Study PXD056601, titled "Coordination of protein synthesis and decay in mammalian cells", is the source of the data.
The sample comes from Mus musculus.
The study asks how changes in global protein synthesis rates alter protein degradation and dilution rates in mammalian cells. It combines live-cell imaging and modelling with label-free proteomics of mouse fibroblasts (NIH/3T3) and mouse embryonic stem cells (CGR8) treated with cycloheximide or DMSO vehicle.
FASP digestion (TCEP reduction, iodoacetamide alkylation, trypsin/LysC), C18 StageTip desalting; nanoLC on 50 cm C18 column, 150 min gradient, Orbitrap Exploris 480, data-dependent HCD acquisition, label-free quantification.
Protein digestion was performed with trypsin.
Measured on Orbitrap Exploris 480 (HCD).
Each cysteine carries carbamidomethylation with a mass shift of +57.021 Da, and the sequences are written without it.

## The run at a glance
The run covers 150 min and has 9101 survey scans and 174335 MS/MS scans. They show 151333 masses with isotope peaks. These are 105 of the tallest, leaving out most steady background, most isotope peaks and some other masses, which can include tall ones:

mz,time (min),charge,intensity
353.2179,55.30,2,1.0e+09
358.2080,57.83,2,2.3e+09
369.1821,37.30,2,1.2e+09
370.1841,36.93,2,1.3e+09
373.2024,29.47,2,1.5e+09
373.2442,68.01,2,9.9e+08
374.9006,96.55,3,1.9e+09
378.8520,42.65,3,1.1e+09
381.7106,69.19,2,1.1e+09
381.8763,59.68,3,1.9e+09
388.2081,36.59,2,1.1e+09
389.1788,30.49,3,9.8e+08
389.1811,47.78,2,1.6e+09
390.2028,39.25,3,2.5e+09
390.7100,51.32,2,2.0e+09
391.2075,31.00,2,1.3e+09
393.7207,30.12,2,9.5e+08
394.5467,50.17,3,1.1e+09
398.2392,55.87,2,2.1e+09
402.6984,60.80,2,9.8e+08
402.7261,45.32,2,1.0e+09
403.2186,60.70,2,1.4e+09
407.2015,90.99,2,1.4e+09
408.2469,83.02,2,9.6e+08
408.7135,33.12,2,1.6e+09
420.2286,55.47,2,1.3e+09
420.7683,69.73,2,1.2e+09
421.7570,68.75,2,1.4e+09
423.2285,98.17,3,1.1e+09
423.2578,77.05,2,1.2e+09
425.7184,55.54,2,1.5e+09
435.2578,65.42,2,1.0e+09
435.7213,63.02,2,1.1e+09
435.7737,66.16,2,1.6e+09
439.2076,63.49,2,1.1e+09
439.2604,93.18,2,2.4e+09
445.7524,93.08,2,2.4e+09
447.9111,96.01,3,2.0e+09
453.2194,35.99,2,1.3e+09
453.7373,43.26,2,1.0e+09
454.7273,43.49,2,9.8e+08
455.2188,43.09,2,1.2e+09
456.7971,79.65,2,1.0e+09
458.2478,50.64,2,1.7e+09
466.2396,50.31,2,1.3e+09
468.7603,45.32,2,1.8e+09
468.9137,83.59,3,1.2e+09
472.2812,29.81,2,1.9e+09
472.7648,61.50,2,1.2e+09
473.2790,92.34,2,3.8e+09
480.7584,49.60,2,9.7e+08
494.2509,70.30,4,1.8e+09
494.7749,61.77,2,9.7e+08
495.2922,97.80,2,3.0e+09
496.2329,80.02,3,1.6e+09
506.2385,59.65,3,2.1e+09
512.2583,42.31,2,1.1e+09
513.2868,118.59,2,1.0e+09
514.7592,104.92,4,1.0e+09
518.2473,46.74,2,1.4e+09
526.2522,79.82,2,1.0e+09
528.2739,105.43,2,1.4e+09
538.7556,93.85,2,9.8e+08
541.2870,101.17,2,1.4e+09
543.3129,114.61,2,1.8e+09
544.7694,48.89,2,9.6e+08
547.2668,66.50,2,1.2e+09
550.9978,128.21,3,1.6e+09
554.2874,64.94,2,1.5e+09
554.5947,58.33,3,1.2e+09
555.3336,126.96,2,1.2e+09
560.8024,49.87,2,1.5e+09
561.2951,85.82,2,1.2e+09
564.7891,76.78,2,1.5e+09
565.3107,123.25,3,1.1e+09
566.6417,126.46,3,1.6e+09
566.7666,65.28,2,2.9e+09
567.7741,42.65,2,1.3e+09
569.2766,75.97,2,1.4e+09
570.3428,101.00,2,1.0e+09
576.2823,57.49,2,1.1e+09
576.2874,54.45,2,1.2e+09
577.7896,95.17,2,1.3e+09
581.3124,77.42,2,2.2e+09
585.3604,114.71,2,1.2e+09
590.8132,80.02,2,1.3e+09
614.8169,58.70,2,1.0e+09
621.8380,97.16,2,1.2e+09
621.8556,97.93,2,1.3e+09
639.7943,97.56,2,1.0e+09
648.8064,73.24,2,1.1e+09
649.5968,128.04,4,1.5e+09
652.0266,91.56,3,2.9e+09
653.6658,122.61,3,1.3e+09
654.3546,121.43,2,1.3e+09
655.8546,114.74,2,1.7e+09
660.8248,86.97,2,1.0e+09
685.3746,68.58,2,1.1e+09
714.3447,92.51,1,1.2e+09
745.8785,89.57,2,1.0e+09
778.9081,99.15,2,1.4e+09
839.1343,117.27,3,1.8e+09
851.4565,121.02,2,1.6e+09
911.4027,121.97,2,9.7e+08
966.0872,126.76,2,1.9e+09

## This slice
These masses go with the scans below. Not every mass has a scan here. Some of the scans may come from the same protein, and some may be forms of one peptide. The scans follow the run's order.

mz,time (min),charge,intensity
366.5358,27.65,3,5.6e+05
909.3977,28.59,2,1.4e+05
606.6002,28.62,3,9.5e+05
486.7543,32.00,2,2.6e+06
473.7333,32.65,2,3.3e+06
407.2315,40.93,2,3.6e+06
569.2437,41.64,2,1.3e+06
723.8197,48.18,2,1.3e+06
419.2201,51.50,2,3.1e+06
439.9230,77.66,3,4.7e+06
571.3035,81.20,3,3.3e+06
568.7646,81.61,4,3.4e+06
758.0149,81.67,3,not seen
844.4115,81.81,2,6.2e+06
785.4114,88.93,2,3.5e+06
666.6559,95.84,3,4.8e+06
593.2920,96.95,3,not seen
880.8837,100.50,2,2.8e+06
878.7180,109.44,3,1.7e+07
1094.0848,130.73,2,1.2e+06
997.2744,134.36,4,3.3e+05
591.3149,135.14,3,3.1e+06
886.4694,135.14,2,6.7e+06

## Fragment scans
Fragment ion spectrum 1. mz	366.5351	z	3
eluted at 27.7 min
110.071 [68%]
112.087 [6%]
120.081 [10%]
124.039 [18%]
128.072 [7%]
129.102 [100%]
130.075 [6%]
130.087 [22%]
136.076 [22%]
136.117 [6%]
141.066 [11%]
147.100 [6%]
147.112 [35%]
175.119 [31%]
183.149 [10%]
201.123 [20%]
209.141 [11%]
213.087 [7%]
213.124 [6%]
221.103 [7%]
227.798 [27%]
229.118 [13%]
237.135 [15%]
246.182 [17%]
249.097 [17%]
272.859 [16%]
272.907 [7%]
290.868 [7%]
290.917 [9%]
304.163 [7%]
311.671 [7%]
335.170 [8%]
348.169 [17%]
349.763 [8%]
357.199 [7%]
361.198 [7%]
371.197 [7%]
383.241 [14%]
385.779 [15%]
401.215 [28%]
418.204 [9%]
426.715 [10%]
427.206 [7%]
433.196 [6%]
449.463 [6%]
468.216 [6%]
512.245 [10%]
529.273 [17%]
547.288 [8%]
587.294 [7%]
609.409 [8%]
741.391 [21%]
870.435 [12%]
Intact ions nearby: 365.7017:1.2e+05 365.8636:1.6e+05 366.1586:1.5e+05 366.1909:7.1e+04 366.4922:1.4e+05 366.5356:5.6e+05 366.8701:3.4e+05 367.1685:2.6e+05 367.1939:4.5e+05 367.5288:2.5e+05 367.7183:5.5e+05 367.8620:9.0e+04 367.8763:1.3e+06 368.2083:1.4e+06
Ion assignments:
ion	m/z
y1+	147.112
y2+	246.182
y3+	383.241
y6+	741.391
y6++	371.197
y7+	870.435
b5+	587.294
b7++	426.715
y1-H2O+	129.102
y1-NH3+	130.087
y5-H2O++	311.671
y7-NH3++	427.206
b7-NH3++	418.204
imm. H	110.071
Putative peptide: KVETEQHVK (confidence 0.99)
Protein: Arf-GAP with Rho-GAP domain, ANK repeat and PH domain-containing protein 1 (Arap1, Q4LDD4)

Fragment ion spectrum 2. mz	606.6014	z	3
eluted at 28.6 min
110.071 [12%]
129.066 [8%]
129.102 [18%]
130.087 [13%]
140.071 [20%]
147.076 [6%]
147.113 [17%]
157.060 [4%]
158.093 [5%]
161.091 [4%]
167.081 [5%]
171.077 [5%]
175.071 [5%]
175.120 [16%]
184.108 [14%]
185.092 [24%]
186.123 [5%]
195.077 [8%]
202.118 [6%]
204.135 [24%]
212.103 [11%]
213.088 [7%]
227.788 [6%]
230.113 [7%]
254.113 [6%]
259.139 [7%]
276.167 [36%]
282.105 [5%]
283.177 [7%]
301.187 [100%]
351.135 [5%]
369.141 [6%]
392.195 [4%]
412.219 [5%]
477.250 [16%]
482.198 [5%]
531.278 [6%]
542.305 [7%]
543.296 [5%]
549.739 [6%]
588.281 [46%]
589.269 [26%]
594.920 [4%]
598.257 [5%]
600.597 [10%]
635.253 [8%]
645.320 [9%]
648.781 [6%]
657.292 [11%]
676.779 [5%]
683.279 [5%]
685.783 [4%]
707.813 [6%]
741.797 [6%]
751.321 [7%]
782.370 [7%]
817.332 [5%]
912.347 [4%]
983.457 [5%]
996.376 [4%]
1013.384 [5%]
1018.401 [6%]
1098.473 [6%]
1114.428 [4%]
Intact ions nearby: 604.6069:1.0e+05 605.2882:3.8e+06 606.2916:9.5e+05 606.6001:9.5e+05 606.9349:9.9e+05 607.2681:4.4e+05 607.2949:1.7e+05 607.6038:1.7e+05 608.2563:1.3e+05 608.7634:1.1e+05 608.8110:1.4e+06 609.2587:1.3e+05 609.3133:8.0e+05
Ion assignments:
ion	m/z
y1+	147.113
y2+	204.135
y3+	301.187
y5+	531.278
y6+	645.320
y7+	782.370
y9+	983.457
y10+	1098.473
y10++	549.739
y12++	657.292
y13++	707.813
y14++	751.321
b2+	230.113
y1-H2O+	129.102
y1-NH3+	130.087
y2-H2O+	186.123
y3-H2O+	283.177
y4-H2O+	412.219
y11-NH3++	598.257
y12-NH3++	648.781
b2-H2O+	212.103
b2-NH3+	213.088
b8-H2O+	817.332
b10-H2O+	1018.401
b12-H2O++	635.253
b13-H2O++	685.783
a2+	202.118
precursor-H2O+++	600.597
SS-CO internal	147.076
SS-H2O internal	157.060
SS internal	175.071
HNTE internal	482.198
imm. H	110.071
Putative peptide: QTSSTTNDSNHNTEPGK (confidence 0.99)
Protein: Tumor necrosis factor receptor superfamily member 10B (Tnfrsf10b, Q9QZM4)

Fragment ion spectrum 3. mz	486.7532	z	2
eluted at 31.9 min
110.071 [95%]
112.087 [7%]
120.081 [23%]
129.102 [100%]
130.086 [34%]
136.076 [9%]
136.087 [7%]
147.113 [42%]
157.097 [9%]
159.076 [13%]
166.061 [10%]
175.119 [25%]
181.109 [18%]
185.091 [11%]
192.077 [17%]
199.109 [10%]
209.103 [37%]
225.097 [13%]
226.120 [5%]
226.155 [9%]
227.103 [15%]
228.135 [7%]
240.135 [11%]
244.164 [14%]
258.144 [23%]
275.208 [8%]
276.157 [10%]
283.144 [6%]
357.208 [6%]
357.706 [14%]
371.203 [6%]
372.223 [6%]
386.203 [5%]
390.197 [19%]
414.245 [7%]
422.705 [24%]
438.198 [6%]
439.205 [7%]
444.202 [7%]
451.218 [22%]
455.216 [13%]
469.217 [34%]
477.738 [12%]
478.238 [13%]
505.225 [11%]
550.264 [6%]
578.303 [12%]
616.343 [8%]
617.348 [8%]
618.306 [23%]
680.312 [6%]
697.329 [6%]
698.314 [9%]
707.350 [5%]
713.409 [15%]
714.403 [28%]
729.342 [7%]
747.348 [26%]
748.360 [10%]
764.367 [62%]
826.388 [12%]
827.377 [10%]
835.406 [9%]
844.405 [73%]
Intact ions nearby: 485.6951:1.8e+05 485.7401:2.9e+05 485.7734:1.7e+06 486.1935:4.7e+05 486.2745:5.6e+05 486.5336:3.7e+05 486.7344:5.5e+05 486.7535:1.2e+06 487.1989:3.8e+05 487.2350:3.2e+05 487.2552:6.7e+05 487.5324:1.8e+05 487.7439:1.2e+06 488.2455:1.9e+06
Ion assignments:
ion	m/z
y1+	147.113
y2+	276.157
y3+	390.197
y4+	505.225
y5+	618.306
y6+	747.348
y7+	844.405
y7++	422.705
b2+	226.155
b7+	826.388
y1-H2O+	129.102
y1-NH3+	130.086
y2-H2O+	258.144
y6-H2O+	729.342
y7-NH3+	827.377
precursor-NH3++	478.238
PELD internal	455.216
Putative peptide: KPELDNEK (confidence 0.99)
Protein: Calcyclin-binding protein (Cacybp, Q9CXW3)

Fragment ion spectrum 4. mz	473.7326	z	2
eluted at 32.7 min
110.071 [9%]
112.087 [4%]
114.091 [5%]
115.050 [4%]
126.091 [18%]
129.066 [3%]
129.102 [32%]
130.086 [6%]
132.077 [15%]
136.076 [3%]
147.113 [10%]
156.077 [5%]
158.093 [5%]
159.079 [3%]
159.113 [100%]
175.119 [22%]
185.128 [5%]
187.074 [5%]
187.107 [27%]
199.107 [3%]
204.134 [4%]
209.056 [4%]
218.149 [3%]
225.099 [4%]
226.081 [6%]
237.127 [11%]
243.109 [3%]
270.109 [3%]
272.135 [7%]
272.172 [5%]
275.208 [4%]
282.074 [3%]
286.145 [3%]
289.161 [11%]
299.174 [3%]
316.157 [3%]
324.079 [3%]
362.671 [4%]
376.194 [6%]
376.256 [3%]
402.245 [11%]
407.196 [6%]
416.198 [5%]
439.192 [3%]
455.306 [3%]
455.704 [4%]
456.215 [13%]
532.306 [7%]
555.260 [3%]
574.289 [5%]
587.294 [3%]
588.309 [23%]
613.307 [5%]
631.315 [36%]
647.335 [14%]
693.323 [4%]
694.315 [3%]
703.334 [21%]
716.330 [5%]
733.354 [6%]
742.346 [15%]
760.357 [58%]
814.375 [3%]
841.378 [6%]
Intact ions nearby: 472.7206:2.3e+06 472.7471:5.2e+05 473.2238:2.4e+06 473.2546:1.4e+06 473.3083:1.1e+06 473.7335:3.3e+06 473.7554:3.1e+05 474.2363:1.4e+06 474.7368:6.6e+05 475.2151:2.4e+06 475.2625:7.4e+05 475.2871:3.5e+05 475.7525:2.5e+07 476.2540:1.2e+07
Ion assignments:
ion	m/z
y1+	175.119
y2+	289.161
y3+	376.194
y4++	237.127
y5+	574.289
y6+	631.315
y7+	760.357
b2+	187.107
y1-NH3+	158.093
y2-NH3+	272.135
y6-H2O+	613.307
y7-H2O+	742.346
a2+	159.113
TP internal	199.107
imm. R-NH3	112.087
Putative peptide: SVEGTPSNR (confidence 0.99)
Protein: Chromatin assembly factor 1 subunit B (Chaf1b, Q9D0N7)

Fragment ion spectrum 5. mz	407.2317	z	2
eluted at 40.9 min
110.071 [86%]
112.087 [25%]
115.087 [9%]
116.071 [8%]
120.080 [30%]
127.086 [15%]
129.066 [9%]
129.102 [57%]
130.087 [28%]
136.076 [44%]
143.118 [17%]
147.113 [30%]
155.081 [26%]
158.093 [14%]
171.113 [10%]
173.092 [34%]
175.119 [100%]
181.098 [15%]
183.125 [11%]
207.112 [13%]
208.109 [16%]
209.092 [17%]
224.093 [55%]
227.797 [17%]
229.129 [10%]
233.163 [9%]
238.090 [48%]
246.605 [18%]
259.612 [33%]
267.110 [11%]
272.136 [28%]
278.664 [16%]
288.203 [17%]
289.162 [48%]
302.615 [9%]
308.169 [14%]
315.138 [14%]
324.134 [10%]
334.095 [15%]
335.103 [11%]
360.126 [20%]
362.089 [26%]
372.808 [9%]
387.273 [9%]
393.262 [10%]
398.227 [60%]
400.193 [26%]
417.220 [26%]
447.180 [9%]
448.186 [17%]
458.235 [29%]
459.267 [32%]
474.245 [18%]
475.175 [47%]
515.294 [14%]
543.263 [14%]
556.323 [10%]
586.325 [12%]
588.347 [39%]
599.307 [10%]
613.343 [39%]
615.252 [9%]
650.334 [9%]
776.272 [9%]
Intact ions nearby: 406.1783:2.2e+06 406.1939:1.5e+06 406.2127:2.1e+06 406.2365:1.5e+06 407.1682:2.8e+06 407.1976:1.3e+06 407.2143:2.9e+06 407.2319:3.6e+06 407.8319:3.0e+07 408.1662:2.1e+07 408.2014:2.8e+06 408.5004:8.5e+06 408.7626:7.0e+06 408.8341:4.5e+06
Ion assignments:
ion	m/z
y1+	175.119
y2+	288.203
y3+	387.273
y5+	588.347
y1-NH3+	158.093
b2-H2O+	208.109
b2-NH3+	209.092
precursor-H2O++	398.227
imm. R-NH3	112.087
Putative peptide: QPSNVIR (confidence 0.95)
Protein: SUZ RNA-binding domain-containing (Szrd1, Q6NXN1)

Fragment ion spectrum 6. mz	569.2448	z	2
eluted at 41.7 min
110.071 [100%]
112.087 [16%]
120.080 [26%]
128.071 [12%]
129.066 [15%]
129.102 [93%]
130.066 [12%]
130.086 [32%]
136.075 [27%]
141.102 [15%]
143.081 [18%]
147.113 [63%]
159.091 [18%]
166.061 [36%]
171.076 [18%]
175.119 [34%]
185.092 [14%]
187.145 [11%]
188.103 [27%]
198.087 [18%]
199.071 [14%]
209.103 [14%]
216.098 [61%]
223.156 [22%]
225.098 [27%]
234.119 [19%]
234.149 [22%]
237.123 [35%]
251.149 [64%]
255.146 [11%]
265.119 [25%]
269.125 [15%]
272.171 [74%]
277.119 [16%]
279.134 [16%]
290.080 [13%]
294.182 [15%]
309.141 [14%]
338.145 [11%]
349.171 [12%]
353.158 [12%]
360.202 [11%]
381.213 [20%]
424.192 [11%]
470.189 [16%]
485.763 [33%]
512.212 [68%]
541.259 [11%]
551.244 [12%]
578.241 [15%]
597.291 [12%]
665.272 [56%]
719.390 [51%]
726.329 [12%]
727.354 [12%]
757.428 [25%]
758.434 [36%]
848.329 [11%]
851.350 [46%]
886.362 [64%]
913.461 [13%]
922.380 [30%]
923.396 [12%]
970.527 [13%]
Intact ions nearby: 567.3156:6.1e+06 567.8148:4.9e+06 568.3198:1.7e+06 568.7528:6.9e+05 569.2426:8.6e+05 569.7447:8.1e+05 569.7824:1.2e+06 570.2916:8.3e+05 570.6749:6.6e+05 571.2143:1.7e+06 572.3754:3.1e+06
Ion assignments:
ion	m/z
y1+	147.113
y3+	349.171
y5+	578.241
y6+	665.272
y7+	851.350
y8+	922.380
b2+	216.098
y1-H2O+	129.102
y1-NH3+	130.086
b2-H2O+	198.087
b2-NH3+	199.071
b3-H2O+	269.125
a2+	188.103
imm. W	159.091
Putative peptide: NTAWSNDDSK (confidence 0.99)
Protein: PIN2/TERF1-interacting telomerase inhibitor 1 (Pinx1, Q9CZX5)
Further peaks fit a co-eluting peptide: LHCESESFK, charge 2, m/z 568.75; its peaks: b2+ 251.149, y2+ 294.182, y3+ 381.213, y5+ 597.291, y6+ 726.329, y7+ 886.362

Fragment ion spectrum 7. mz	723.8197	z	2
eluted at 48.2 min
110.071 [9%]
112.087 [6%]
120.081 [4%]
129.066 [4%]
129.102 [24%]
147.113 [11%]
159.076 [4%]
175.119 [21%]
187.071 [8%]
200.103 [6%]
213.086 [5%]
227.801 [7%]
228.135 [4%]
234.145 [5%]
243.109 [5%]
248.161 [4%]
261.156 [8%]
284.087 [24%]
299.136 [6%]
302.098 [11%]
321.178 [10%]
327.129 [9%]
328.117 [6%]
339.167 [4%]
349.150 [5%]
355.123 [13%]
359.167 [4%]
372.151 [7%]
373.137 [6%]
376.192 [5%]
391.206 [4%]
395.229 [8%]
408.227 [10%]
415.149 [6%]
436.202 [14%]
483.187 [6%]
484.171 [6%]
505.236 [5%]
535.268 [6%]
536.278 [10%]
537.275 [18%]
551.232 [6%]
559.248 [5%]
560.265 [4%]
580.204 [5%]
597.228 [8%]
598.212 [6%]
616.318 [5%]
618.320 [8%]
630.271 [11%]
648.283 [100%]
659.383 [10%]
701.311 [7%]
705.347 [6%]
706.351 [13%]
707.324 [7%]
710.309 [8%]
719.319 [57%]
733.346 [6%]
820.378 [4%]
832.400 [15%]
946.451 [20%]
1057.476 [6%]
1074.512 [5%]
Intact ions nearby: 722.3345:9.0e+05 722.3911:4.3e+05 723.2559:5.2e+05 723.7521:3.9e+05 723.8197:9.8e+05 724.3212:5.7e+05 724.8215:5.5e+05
Ion assignments:
ion	m/z
y1+	147.113
y2+	234.145
y3+	321.178
y4+	436.202
y5+	551.232
y6+	648.283
y7+	719.319
y8+	832.400
y9+	946.451
y10+	1074.512
b2+	187.071
b3+	302.098
b4+	373.137
y1-H2O+	129.102
y6-H2O+	630.271
y7-H2O+	701.311
y10-NH3+	1057.476
b3-H2O+	284.087
b4-H2O+	355.123
b5-H2O+	483.187
b5-NH3+	484.171
b6-H2O+	597.228
b6-NH3+	598.212
b7-H2O+	710.309
a2+	159.076
AQ internal	200.103
PD internal	213.086
NL internal	228.135
QN internal	243.109
GDAQ internal	372.151
PDDS internal	415.149
Putative peptide: EGDAQNLAPDDSSK (confidence 0.99)
Protein: Chromatin assembly factor 1 subunit B (Chaf1b, Q9D0N7)

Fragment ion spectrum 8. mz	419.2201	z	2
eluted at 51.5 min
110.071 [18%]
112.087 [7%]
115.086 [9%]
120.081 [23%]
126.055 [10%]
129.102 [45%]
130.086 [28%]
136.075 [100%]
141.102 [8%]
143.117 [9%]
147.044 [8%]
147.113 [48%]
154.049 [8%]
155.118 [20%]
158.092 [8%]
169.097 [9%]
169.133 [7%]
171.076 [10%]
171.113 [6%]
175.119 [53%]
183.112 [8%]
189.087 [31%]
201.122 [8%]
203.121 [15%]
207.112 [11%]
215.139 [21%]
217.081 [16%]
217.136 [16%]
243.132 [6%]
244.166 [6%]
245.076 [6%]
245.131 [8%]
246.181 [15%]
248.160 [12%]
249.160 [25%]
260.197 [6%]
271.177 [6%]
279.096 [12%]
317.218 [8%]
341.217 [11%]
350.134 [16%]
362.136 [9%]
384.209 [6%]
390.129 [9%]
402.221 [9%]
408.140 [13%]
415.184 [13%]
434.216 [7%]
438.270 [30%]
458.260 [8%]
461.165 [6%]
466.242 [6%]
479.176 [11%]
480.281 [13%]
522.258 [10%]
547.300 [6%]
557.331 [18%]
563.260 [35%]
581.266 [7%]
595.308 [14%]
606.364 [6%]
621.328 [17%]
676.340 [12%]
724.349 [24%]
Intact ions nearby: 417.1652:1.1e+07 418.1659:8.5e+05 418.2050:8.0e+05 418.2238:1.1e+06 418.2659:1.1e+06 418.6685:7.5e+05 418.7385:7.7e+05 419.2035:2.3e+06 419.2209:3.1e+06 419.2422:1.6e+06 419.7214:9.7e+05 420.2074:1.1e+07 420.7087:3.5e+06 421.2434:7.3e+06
Ion assignments:
ion	m/z
y1+	147.113
y2+	246.181
y3+	317.218
y4+	480.281
y5+	595.308
y6+	724.349
b2+	243.132
y1-H2O+	129.102
y1-NH3+	130.086
a2+	215.139
DYA internal	350.134
EDY-H2O internal	390.129
EDY internal	408.140
EDYA internal	479.176
imm. Y	136.075
Putative peptide: IEDYAVK (confidence 0.99)
Protein: Tumor necrosis factor receptor superfamily member 10B (Tnfrsf10b, Q9QZM4)

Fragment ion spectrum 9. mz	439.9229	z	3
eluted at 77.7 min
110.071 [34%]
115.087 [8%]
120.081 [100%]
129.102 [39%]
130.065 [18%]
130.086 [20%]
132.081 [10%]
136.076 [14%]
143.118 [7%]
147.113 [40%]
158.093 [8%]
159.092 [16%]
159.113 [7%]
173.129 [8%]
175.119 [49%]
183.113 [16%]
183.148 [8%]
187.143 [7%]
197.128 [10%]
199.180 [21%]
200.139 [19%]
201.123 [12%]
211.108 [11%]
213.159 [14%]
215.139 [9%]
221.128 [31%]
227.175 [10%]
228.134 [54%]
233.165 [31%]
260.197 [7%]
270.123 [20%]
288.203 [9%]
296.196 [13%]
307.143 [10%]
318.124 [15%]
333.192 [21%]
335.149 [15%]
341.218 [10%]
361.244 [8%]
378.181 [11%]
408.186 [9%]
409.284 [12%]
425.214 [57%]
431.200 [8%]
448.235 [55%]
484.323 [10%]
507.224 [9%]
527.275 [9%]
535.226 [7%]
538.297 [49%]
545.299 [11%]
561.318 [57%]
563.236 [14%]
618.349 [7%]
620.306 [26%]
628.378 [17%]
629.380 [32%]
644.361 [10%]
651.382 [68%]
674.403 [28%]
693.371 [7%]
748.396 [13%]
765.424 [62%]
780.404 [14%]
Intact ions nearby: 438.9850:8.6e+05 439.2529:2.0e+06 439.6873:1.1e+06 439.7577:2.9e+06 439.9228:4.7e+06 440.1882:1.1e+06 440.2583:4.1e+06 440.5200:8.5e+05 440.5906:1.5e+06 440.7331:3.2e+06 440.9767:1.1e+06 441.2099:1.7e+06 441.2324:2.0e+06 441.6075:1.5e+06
Ion assignments:
ion	m/z
y1+	175.119
y2+	335.149
y3+	448.235
y4+	561.318
y5+	674.403
b5+	545.299
b6+	644.361
y1-NH3+	158.093
y2-NH3+	318.124
Putative peptide: VKTDTVIILCR (confidence 0.99)
Protein: Calcyclin-binding protein (Cacybp, Q9CXW3)

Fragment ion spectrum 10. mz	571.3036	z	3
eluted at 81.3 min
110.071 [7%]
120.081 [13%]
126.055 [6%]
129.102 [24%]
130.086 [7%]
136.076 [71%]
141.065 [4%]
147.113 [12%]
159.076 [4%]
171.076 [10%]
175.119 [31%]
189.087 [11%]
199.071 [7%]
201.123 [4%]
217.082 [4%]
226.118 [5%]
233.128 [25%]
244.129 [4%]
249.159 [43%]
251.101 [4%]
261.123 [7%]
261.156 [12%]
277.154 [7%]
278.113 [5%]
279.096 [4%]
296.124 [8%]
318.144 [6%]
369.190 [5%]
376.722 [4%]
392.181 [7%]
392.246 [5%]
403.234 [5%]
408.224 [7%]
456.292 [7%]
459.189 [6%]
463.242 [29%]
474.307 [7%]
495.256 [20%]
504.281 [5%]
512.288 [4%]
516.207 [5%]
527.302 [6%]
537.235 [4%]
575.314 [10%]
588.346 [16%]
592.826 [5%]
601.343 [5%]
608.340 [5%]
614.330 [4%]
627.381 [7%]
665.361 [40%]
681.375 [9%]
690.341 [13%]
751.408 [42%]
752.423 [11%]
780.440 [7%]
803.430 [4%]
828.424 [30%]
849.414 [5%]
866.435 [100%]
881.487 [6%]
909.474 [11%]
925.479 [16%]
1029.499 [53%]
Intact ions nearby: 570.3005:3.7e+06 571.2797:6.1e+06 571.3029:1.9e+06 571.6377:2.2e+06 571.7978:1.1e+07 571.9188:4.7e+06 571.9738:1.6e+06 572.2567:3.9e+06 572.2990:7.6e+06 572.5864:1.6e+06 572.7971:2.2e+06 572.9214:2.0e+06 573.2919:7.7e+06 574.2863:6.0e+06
Ion assignments:
ion	m/z
y1+	175.119
y3+	403.234
y4+	504.281
y5+	575.314
y6+	690.341
y7+	803.430
b6+	681.375
b7+	780.440
b8+	909.474
y4-NH3++	244.129
a8+	881.487
Putative peptide: LQRPEGVEIDATLDR (confidence 0.90)
Protein: PIN2/TERF1-interacting telomerase inhibitor 1 (Pinx1, Q9CZX5)
Further peaks fit a co-eluting peptide: IYDYNSVIR, charge 2, m/z 571.80; its peaks: b2+ 277.154, b3+ 392.181, y4+ 474.307, y5+ 588.346, y6+ 751.408, y7+ 866.435, y8+ 1029.499

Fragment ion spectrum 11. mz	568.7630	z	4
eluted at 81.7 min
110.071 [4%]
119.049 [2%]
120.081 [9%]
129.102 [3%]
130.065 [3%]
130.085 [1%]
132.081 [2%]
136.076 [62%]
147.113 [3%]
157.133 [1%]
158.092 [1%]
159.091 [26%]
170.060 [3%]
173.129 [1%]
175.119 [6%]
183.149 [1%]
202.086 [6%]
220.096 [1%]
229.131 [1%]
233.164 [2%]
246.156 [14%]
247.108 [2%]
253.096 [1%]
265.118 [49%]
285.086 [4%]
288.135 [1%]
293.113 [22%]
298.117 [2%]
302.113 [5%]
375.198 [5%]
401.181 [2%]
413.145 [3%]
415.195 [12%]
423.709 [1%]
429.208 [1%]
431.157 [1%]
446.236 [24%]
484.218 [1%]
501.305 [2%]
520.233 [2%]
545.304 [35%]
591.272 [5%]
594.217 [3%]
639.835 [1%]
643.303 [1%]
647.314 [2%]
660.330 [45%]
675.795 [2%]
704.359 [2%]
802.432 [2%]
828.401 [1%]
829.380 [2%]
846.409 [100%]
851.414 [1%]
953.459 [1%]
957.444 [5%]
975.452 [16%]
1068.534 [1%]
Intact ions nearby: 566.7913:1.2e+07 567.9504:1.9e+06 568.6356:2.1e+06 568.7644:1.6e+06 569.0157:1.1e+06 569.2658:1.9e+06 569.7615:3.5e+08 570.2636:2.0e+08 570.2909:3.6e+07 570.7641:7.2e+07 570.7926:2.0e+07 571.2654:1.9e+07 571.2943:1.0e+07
Ion assignments:
ion	m/z
y1+	175.119
y5+	591.272
y6+	704.359
y7+	851.414
b5+	520.233
b13++	675.795
y1-NH3+	158.092
imm. H	110.071
imm. F	120.081
Putative peptide: TSHGHCGLLSENGAFLAEESR (confidence 0.90)
Protein: Delta-aminolevulinic acid dehydratase (Alad, P10518)

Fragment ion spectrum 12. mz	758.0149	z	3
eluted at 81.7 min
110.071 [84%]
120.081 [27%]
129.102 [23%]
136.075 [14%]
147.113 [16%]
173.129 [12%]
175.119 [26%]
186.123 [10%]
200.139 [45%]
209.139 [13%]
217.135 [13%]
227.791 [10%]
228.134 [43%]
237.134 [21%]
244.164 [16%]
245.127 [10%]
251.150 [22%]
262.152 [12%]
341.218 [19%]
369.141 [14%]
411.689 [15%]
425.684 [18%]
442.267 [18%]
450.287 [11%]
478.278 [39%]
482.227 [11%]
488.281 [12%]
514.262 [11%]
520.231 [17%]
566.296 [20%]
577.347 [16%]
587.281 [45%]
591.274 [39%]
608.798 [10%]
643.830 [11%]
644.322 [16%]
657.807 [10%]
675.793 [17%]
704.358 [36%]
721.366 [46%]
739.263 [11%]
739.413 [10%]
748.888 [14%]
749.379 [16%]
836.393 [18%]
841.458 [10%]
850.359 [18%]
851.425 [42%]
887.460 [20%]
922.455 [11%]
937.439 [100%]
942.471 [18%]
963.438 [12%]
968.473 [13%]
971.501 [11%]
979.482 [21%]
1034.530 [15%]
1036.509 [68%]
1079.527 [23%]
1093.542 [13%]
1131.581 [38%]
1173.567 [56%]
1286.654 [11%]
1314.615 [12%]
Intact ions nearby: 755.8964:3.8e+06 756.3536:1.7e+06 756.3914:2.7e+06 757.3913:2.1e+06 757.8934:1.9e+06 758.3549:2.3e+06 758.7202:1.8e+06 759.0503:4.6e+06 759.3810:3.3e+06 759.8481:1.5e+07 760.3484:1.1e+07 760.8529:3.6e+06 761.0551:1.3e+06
Same neutral mass as scan 11, at another charge and at about the same time. The peaks in common include that scan's b5+, b13++, y1+, y5+, y6+ and y7+.
Ion assignments:
ion	m/z
y1+	175.119
y2+	262.152
y5+	591.274
y6+	704.358
y7+	851.425
y8+	922.455
y9+	979.482
y10+	1093.542
b5+	520.231
b7++	369.141
b8+	850.359
b8++	425.684
b9+	963.438
b9++	482.227
b13++	675.793
y2-NH3+	245.127
imm. H	110.071
imm. F	120.081
Putative peptide: TSHGHCGLLSENGAFLAEESR (confidence 0.99)
Protein: Delta-aminolevulinic acid dehydratase (Alad, P10518)

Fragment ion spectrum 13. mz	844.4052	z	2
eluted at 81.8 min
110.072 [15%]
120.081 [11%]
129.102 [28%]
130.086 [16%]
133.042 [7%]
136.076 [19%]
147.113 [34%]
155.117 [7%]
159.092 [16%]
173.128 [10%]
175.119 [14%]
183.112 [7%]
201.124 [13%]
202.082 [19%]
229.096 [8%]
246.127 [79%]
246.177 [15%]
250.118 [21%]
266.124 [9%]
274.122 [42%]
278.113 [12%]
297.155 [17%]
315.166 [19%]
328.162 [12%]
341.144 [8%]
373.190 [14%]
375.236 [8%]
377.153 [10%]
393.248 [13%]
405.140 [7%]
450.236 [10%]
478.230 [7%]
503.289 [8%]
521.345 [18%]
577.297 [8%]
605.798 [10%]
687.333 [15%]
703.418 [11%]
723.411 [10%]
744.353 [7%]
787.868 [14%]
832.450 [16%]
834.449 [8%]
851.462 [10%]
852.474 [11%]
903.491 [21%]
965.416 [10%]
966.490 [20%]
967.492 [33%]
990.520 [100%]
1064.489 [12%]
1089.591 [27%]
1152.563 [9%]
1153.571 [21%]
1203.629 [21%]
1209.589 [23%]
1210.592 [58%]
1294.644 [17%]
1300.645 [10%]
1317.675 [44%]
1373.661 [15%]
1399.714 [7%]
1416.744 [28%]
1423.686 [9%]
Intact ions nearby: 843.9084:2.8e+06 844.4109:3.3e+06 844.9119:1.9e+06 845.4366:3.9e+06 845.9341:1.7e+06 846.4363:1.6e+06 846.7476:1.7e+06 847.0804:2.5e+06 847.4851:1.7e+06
Ion assignments:
ion	m/z
y1+	147.113
y2+	246.177
y3+	393.248
y4+	521.345
y6+	723.411
y8+	967.492
y9+	1153.571
y9++	577.297
y10+	1210.592
y10++	605.798
y11+	1373.661
y11++	687.333
y12++	744.353
y13++	787.868
b2+	201.124
b3+	315.166
b4+	478.230
b8+	965.416
y1-H2O+	129.102
y1-NH3+	130.086
y7-H2O+	834.449
b2-H2O+	183.112
b3-H2O+	297.155
a2+	173.128
a4+	450.236
imm. F	120.081
imm. Y	136.076
imm. W	159.092
Putative peptide: ISNYGWDQ[Deamidated]SDKFVK (confidence 0.65)
Protein: Calcyclin-binding protein (Cacybp, Q9CXW3), if the peptide is right

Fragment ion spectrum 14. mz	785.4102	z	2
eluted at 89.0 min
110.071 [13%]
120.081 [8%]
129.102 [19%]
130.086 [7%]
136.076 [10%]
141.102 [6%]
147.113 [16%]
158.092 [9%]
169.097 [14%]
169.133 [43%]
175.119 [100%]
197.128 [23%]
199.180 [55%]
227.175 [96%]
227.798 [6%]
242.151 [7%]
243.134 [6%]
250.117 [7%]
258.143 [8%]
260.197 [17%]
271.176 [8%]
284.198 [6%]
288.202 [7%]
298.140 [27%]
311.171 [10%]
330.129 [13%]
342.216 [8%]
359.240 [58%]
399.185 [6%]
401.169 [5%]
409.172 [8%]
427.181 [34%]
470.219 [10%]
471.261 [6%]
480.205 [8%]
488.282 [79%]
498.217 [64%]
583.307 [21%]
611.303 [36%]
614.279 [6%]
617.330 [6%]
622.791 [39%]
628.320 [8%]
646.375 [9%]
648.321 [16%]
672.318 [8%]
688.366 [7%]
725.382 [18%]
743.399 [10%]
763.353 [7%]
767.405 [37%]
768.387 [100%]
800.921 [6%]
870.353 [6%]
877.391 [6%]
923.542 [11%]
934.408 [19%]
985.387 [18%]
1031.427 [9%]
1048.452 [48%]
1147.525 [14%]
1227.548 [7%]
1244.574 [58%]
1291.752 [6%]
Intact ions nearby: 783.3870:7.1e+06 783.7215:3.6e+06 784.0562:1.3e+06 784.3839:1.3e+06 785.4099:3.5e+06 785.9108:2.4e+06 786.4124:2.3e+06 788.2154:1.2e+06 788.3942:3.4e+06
Ion assignments:
ion	m/z
y1+	147.113
y2+	260.197
y6+	648.321
y7+	763.353
y8+	877.391
y9+	934.408
y10+	1048.452
y11+	1147.525
y12+	1244.574
y12++	622.791
y13++	672.318
b2+	227.175
y1-H2O+	129.102
y1-NH3+	130.086
y10-NH3+	1031.427
y12-NH3+	1227.548
y12-NH3++	614.279
a2+	199.180
PVN internal	311.171
Putative peptide: LLVPVNGNDSADDLK (confidence 0.99)
Protein: Tumor necrosis factor receptor superfamily member 10B (Tnfrsf10b, Q9QZM4)

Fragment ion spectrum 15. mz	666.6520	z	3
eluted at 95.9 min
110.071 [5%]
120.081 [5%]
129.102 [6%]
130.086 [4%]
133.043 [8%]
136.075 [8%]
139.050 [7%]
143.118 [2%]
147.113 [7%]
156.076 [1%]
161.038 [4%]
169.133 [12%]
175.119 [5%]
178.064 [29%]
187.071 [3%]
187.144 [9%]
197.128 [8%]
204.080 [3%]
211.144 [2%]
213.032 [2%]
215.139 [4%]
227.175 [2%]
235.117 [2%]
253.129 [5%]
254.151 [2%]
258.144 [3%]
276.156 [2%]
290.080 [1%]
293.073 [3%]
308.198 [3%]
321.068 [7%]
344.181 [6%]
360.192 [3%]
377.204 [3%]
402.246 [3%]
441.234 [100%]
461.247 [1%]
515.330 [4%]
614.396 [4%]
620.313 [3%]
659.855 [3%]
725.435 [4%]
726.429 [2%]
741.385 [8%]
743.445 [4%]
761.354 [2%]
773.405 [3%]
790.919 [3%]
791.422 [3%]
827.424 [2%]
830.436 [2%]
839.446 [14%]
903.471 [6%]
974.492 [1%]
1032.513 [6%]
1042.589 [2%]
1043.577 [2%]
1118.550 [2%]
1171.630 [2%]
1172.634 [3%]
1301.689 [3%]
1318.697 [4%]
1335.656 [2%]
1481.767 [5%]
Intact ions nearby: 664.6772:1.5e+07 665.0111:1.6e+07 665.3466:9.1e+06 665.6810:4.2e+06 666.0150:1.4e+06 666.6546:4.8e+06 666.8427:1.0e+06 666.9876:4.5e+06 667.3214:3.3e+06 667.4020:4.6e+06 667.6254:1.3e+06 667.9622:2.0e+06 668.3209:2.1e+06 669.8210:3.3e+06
Ion assignments:
ion	m/z
y1+	147.113
y2+	276.156
y3+	377.204
y7+	773.405
y9+	1042.589
y10+	1171.630
y11+	1318.697
y11++	659.855
y12+	1481.767
y12++	741.385
y13++	790.919
y14++	839.446
b2+	321.068
y1-H2O+	129.102
y1-NH3+	130.086
y2-H2O+	258.144
y14-H2O++	830.436
a1+	133.043
a2+	293.073
PVY internal	360.192
imm. F	120.081
imm. Y	136.075
y13++ 13C	791.422
y10+ 13C	1172.634
Putative peptide: CCPVYFELRPVAETEK (confidence 0.99)
Protein: Chromatin assembly factor 1 subunit B (Chaf1b, Q9D0N7)

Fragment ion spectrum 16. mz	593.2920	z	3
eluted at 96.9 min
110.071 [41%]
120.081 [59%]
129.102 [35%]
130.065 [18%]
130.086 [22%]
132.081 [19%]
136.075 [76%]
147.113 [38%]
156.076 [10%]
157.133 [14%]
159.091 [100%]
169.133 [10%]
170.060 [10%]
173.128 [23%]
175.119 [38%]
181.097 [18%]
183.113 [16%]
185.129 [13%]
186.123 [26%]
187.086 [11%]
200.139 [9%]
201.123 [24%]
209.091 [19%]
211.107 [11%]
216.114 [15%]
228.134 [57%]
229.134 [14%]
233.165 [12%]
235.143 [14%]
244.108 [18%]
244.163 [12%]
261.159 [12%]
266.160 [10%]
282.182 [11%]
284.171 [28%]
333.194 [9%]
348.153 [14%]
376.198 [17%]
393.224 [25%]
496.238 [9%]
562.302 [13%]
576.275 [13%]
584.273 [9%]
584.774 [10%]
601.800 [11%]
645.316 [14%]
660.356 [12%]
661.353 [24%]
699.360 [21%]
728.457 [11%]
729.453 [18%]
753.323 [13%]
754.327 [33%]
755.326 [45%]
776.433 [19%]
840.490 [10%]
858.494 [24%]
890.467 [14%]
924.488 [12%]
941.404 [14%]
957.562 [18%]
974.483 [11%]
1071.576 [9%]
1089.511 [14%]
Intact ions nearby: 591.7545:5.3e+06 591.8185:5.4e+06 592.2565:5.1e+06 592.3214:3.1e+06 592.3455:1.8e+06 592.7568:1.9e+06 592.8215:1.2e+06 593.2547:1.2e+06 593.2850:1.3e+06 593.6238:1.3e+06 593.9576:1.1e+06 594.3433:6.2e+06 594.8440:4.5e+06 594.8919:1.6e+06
Ion assignments:
ion	m/z
y1+	147.113
y2+	333.194
y5+	562.302
y6+	699.360
y8+	974.483
y9+	1089.511
y10++	601.800
y11++	645.316
y1-H2O+	129.102
y1-NH3+	130.086
b2-H2O+	209.091
imm. H	110.071
imm. F	120.081
imm. Y	136.075
imm. W	159.091
Putative peptide: EPVYSLDFQHGATWK (confidence 0.99)
Protein: Chromatin assembly factor 1 subunit B (Chaf1b, Q9D0N7)

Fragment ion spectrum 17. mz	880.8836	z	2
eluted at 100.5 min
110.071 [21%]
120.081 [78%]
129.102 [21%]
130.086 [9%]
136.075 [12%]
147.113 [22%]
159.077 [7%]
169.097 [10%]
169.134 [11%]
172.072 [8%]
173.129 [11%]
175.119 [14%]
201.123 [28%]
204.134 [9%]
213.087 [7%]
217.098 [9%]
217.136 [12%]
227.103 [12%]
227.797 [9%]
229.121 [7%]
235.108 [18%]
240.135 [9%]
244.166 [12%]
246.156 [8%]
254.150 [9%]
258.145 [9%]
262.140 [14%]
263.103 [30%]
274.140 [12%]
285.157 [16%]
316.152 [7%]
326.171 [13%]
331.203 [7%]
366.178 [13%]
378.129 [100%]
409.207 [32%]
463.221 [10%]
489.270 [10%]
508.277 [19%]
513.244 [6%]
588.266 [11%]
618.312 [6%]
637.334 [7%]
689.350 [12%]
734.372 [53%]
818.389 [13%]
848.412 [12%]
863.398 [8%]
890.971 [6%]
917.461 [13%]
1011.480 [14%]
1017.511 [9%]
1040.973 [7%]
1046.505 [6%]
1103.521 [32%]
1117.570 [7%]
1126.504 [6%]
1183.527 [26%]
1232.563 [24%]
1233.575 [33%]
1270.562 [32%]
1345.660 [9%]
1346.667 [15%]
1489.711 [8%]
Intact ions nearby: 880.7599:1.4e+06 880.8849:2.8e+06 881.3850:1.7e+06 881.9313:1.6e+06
Ion assignments:
ion	m/z
y1+	147.113
y2+	262.140
y3+	409.207
y4+	508.277
y6+	734.372
y7+	848.412
y8+	1011.480
y9+	1126.504
y10+	1183.527
y11+	1270.562
b2+	263.103
b3+	378.129
y1-H2O+	129.102
y1-NH3+	130.086
a2+	235.108
LS-CO internal	173.129
LS internal	201.123
PE internal	227.103
DL internal	229.121
LSG-H2O internal	240.135
LSG internal	258.145
DLS internal	316.152
PEV internal	326.171
PEVFD internal	588.266
imm. F	120.081
imm. Y	136.075
Putative peptide: FDDLSGDYNPEVFDK (confidence 0.99)
Protein: Ribosomal RNA processing protein 36 homolog (Rrp36, Q3UFY0)
Further peaks fit a co-eluting peptide: ASLGSLEGEVEAEASSPK, charge 2, m/z 880.93; its peaks: b2+ 159.077, y2+ 244.166, y5+ 489.270, y6+ 618.312, y7+ 689.350, y8+ 818.389, y9+ 917.461, y10+ 1046.505, y11+ 1103.521, y12+ 1232.563, y15+ 1489.711

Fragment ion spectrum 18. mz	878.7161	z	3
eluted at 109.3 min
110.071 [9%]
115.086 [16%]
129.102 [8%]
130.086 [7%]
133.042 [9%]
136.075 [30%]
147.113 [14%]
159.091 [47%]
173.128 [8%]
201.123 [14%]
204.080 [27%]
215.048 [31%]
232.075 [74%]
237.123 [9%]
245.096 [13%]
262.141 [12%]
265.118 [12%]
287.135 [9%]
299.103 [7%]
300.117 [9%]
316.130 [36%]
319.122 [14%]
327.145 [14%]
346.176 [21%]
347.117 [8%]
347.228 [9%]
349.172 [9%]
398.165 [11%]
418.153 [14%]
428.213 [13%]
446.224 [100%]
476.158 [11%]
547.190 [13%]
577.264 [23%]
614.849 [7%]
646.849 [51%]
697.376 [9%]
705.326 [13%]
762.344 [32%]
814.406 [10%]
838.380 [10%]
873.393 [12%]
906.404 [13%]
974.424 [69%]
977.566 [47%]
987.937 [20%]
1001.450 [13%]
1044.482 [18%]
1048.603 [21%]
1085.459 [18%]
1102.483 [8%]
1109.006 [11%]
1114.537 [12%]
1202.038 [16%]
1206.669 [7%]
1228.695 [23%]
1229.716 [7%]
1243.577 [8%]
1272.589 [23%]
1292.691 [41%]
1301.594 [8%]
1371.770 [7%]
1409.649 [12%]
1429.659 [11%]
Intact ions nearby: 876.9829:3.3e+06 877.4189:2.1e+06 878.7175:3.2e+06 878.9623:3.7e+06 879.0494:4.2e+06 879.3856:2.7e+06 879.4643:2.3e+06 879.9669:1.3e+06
Ion assignments: no assignments
Putative peptide: no reliable match

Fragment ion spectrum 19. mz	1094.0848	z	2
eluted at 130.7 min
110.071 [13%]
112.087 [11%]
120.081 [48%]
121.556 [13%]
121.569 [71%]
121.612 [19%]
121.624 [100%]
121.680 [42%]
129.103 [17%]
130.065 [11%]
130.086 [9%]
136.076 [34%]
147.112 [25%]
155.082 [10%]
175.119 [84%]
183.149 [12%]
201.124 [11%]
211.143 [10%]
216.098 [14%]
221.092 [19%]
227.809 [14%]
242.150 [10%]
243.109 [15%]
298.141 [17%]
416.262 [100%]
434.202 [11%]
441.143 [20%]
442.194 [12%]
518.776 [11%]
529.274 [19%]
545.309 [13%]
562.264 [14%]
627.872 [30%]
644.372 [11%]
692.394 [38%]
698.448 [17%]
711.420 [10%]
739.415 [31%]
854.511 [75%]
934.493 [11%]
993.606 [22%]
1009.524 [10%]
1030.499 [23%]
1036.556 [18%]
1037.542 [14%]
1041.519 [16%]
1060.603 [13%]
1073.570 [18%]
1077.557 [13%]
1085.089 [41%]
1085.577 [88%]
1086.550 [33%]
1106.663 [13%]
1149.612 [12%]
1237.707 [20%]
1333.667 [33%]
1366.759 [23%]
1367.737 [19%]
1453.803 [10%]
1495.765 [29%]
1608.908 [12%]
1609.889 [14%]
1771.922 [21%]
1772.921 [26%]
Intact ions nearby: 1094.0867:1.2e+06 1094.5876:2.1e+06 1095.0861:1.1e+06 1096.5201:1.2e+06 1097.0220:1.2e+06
Ion assignments:
ion	m/z
y1+	175.119
y4+	416.262
y5+	545.309
y6+	644.372
y8+	854.511
y11++	627.872
y12++	692.394
b2+	221.092
b4+	434.202
b5+	562.264
b11+	1333.667
b15+	1771.922
y10-NH3+	1106.663
y11-NH3+	1237.707
y12-NH3+	1366.759
precursor-H2O++	1085.089
precursor-NH3++	1085.577
PL-CO internal	183.149
PL internal	211.143
QL internal	242.150
NQ internal	243.109
imm. R-NH3	112.087
imm. Y	136.076
b15+ 13C	1772.921
Putative peptide: YGVNQLEEMLRPLVEAGLR (confidence 0.99)
Protein: Delta-aminolevulinic acid dehydratase (Alad, P10518)

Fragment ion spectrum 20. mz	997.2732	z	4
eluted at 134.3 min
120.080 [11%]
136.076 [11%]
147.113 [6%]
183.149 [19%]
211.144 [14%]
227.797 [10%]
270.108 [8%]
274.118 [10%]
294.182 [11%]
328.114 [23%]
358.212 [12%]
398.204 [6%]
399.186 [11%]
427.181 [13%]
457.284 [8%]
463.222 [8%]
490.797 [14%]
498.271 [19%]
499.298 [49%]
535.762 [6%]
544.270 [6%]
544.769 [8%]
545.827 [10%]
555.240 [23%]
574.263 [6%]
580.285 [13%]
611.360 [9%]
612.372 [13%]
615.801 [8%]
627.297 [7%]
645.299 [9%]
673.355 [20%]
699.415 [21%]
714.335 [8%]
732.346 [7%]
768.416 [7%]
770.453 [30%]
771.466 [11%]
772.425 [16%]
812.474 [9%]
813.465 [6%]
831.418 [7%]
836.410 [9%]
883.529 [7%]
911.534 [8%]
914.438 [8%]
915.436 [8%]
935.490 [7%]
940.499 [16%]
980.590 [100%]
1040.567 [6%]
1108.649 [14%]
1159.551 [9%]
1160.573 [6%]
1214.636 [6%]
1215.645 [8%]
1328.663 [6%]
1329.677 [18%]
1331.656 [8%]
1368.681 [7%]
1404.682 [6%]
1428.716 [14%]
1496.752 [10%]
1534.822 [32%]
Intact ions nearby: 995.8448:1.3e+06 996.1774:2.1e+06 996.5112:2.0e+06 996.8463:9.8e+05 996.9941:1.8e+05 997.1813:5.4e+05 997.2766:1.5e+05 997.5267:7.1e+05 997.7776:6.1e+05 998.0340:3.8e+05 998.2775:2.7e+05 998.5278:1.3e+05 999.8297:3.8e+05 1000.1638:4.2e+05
Ion assignments:
ion	m/z
y5+	499.298
y7+	699.415
y8+	770.453
y9+	883.529
y10+	980.590
y10++	490.797
y11+	1108.649
y15+	1534.822
b2+	274.118
b5+	574.263
b6+	645.299
b14+	1404.682
y11-H2O++	545.827
b6-H2O+	627.297
b9-H2O+	914.438
b12-H2O+	1159.551
PI-CO internal	183.149
PI internal	211.144
PDD internal	328.114
PIF internal	358.212
DVPD internal	427.181
PIFV internal	457.284
FVTD internal	463.222
PDDVQ internal	555.240
PIFVTD internal	673.355
imm. F	120.080
imm. Y	136.076
Putative peptide: SWQTAASTVSASNLIYPIFVTDVPDDVQPIASLPGVAR (confidence 0.90)
Protein: Delta-aminolevulinic acid dehydratase (Alad, P10518)
Further peaks fit a co-eluting peptide: TGPAATTLSDTAAAESLVDSSEVTVIGFFK, charge 3, m/z 995.83; its peaks: y1+ 147.113, y2+ 294.182, b5+ 398.204, y4+ 498.271, y5+ 611.360, b10+ 915.436

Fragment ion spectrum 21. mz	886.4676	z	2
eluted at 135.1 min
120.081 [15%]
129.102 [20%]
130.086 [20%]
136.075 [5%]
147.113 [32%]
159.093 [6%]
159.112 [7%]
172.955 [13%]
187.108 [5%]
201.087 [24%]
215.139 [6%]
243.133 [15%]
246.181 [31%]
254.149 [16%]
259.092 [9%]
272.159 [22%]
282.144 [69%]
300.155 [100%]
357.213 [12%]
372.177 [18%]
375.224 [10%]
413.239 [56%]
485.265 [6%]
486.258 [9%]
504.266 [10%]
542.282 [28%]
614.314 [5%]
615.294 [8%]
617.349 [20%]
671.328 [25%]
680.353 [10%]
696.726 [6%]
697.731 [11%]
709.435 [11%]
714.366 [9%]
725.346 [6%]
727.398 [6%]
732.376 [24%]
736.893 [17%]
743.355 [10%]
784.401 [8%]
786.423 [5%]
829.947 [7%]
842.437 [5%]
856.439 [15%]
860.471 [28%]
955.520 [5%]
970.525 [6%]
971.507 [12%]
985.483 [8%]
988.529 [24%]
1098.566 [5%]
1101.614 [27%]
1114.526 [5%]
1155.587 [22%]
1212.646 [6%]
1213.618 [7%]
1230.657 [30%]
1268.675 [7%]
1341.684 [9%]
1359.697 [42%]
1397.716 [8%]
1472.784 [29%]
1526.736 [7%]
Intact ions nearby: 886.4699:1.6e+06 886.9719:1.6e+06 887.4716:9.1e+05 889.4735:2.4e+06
Ion assignments:
ion	m/z
y1+	147.113
y2+	246.181
y3+	375.224
y4+	504.266
y5+	617.349
y6+	732.376
y7+	860.471
y8+	988.529
y9+	1101.614
y10+	1230.657
y11+	1359.697
y11++	680.353
y12+	1472.784
y12++	736.893
y13++	786.423
y14++	829.947
b2+	201.087
b3+	300.155
b4+	413.239
b5+	542.282
b6+	671.328
b7+	784.401
b10+	1155.587
b11+	1268.675
b12+	1397.716
y1-H2O+	129.102
y1-NH3+	130.086
y3-H2O+	357.213
y4-H2O+	486.258
y6-H2O+	714.366
y8-H2O+	970.525
y8-NH3+	971.507
y10-H2O+	1212.646
y11-H2O+	1341.684
b3-H2O+	282.144
a3+	272.159
SV-CO internal	159.112
SV internal	187.108
LE-CO internal	215.139
LE internal	243.133
EE internal	259.092
LEE internal	372.177
Putative peptide: [Acetyl]-ASVLEELQKDLEEVK (confidence 0.99)
Protein: Calcyclin-binding protein (Cacybp, Q9CXW3)

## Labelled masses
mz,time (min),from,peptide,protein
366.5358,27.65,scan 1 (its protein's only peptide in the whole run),KVETEQHVK,Arap1 (rests on one peptide)
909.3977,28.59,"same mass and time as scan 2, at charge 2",QTSSTTNDSNHNTEPGK,Tnfrsf10b
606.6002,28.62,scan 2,QTSSTTNDSNHNTEPGK,Tnfrsf10b
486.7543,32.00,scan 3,KPELDNEK,Cacybp
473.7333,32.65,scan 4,SVEGTPSNR,Chaf1b
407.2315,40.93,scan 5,QPSNVIR,Szrd1
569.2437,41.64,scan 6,NTAWSNDDSK,Pinx1
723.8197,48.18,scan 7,EGDAQNLAPDDSSK,Chaf1b
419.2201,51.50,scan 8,IEDYAVK,Tnfrsf10b
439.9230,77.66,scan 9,VKTDTVIILCR,Cacybp
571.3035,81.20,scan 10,LQRPEGVEIDATLDR,Pinx1
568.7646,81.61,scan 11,TSHGHCGLLSENGAFLAEESR,Alad
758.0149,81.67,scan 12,TSHGHCGLLSENGAFLAEESR,Alad
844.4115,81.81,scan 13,ISNYGWDQ[Deamidated]SDKFVK (uncertain),"Cacybp, if the peptide is right"
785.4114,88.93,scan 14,LLVPVNGNDSADDLK,Tnfrsf10b
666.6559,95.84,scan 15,CCPVYFELRPVAETEK,Chaf1b
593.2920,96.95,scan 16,EPVYSLDFQHGATWK,Chaf1b
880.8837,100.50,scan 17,FDDLSGDYNPEVFDK,Rrp36
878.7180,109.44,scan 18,no label,-
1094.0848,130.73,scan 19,YGVNQLEEMLRPLVEAGLR,Alad
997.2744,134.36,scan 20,SWQTAASTVSASNLIYPIFVTDVPDDVQPIASLPGVAR,Alad
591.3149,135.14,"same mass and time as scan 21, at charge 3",[Acetyl]-ASVLEELQKDLEEVK,Cacybp
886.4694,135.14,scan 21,[Acetyl]-ASVLEELQKDLEEVK,Cacybp

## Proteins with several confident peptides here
- Scans 2, 8 and 14: 3 peptides of Tumor necrosis factor receptor superfamily member 10B (Tnfrsf10b, Q9QZM4). These scans cover residues 235-251, 259-273 and 352-358 of its 381 residues.
- Scans 3, 9 and 21: 3 peptides of Calcyclin-binding protein (Cacybp, Q9CXW3). These scans cover residues 2-16, 53-60 and 146-156 of its 229 residues. Scan 13 may belong here too.
- Scans 4, 7, 15 and 16: 4 peptides of Chromatin assembly factor 1 subunit B (Chaf1b, Q9D0N7). These scans cover residues 14-28, 293-308, 422-430 and 557-570 of its 572 residues.
- Scans 6 and 10: 2 peptides of PIN2/TERF1-interacting telomerase inhibitor 1 (Pinx1, Q9CZX5). These scans cover residues 19-28 and 306-320 of its 332 residues.
- Scans 11, 12, 19 and 20: 3 peptides of Delta-aminolevulinic acid dehydratase (Alad, P10518). These scans cover residues 18-74 and 127-147 of its 330 residues.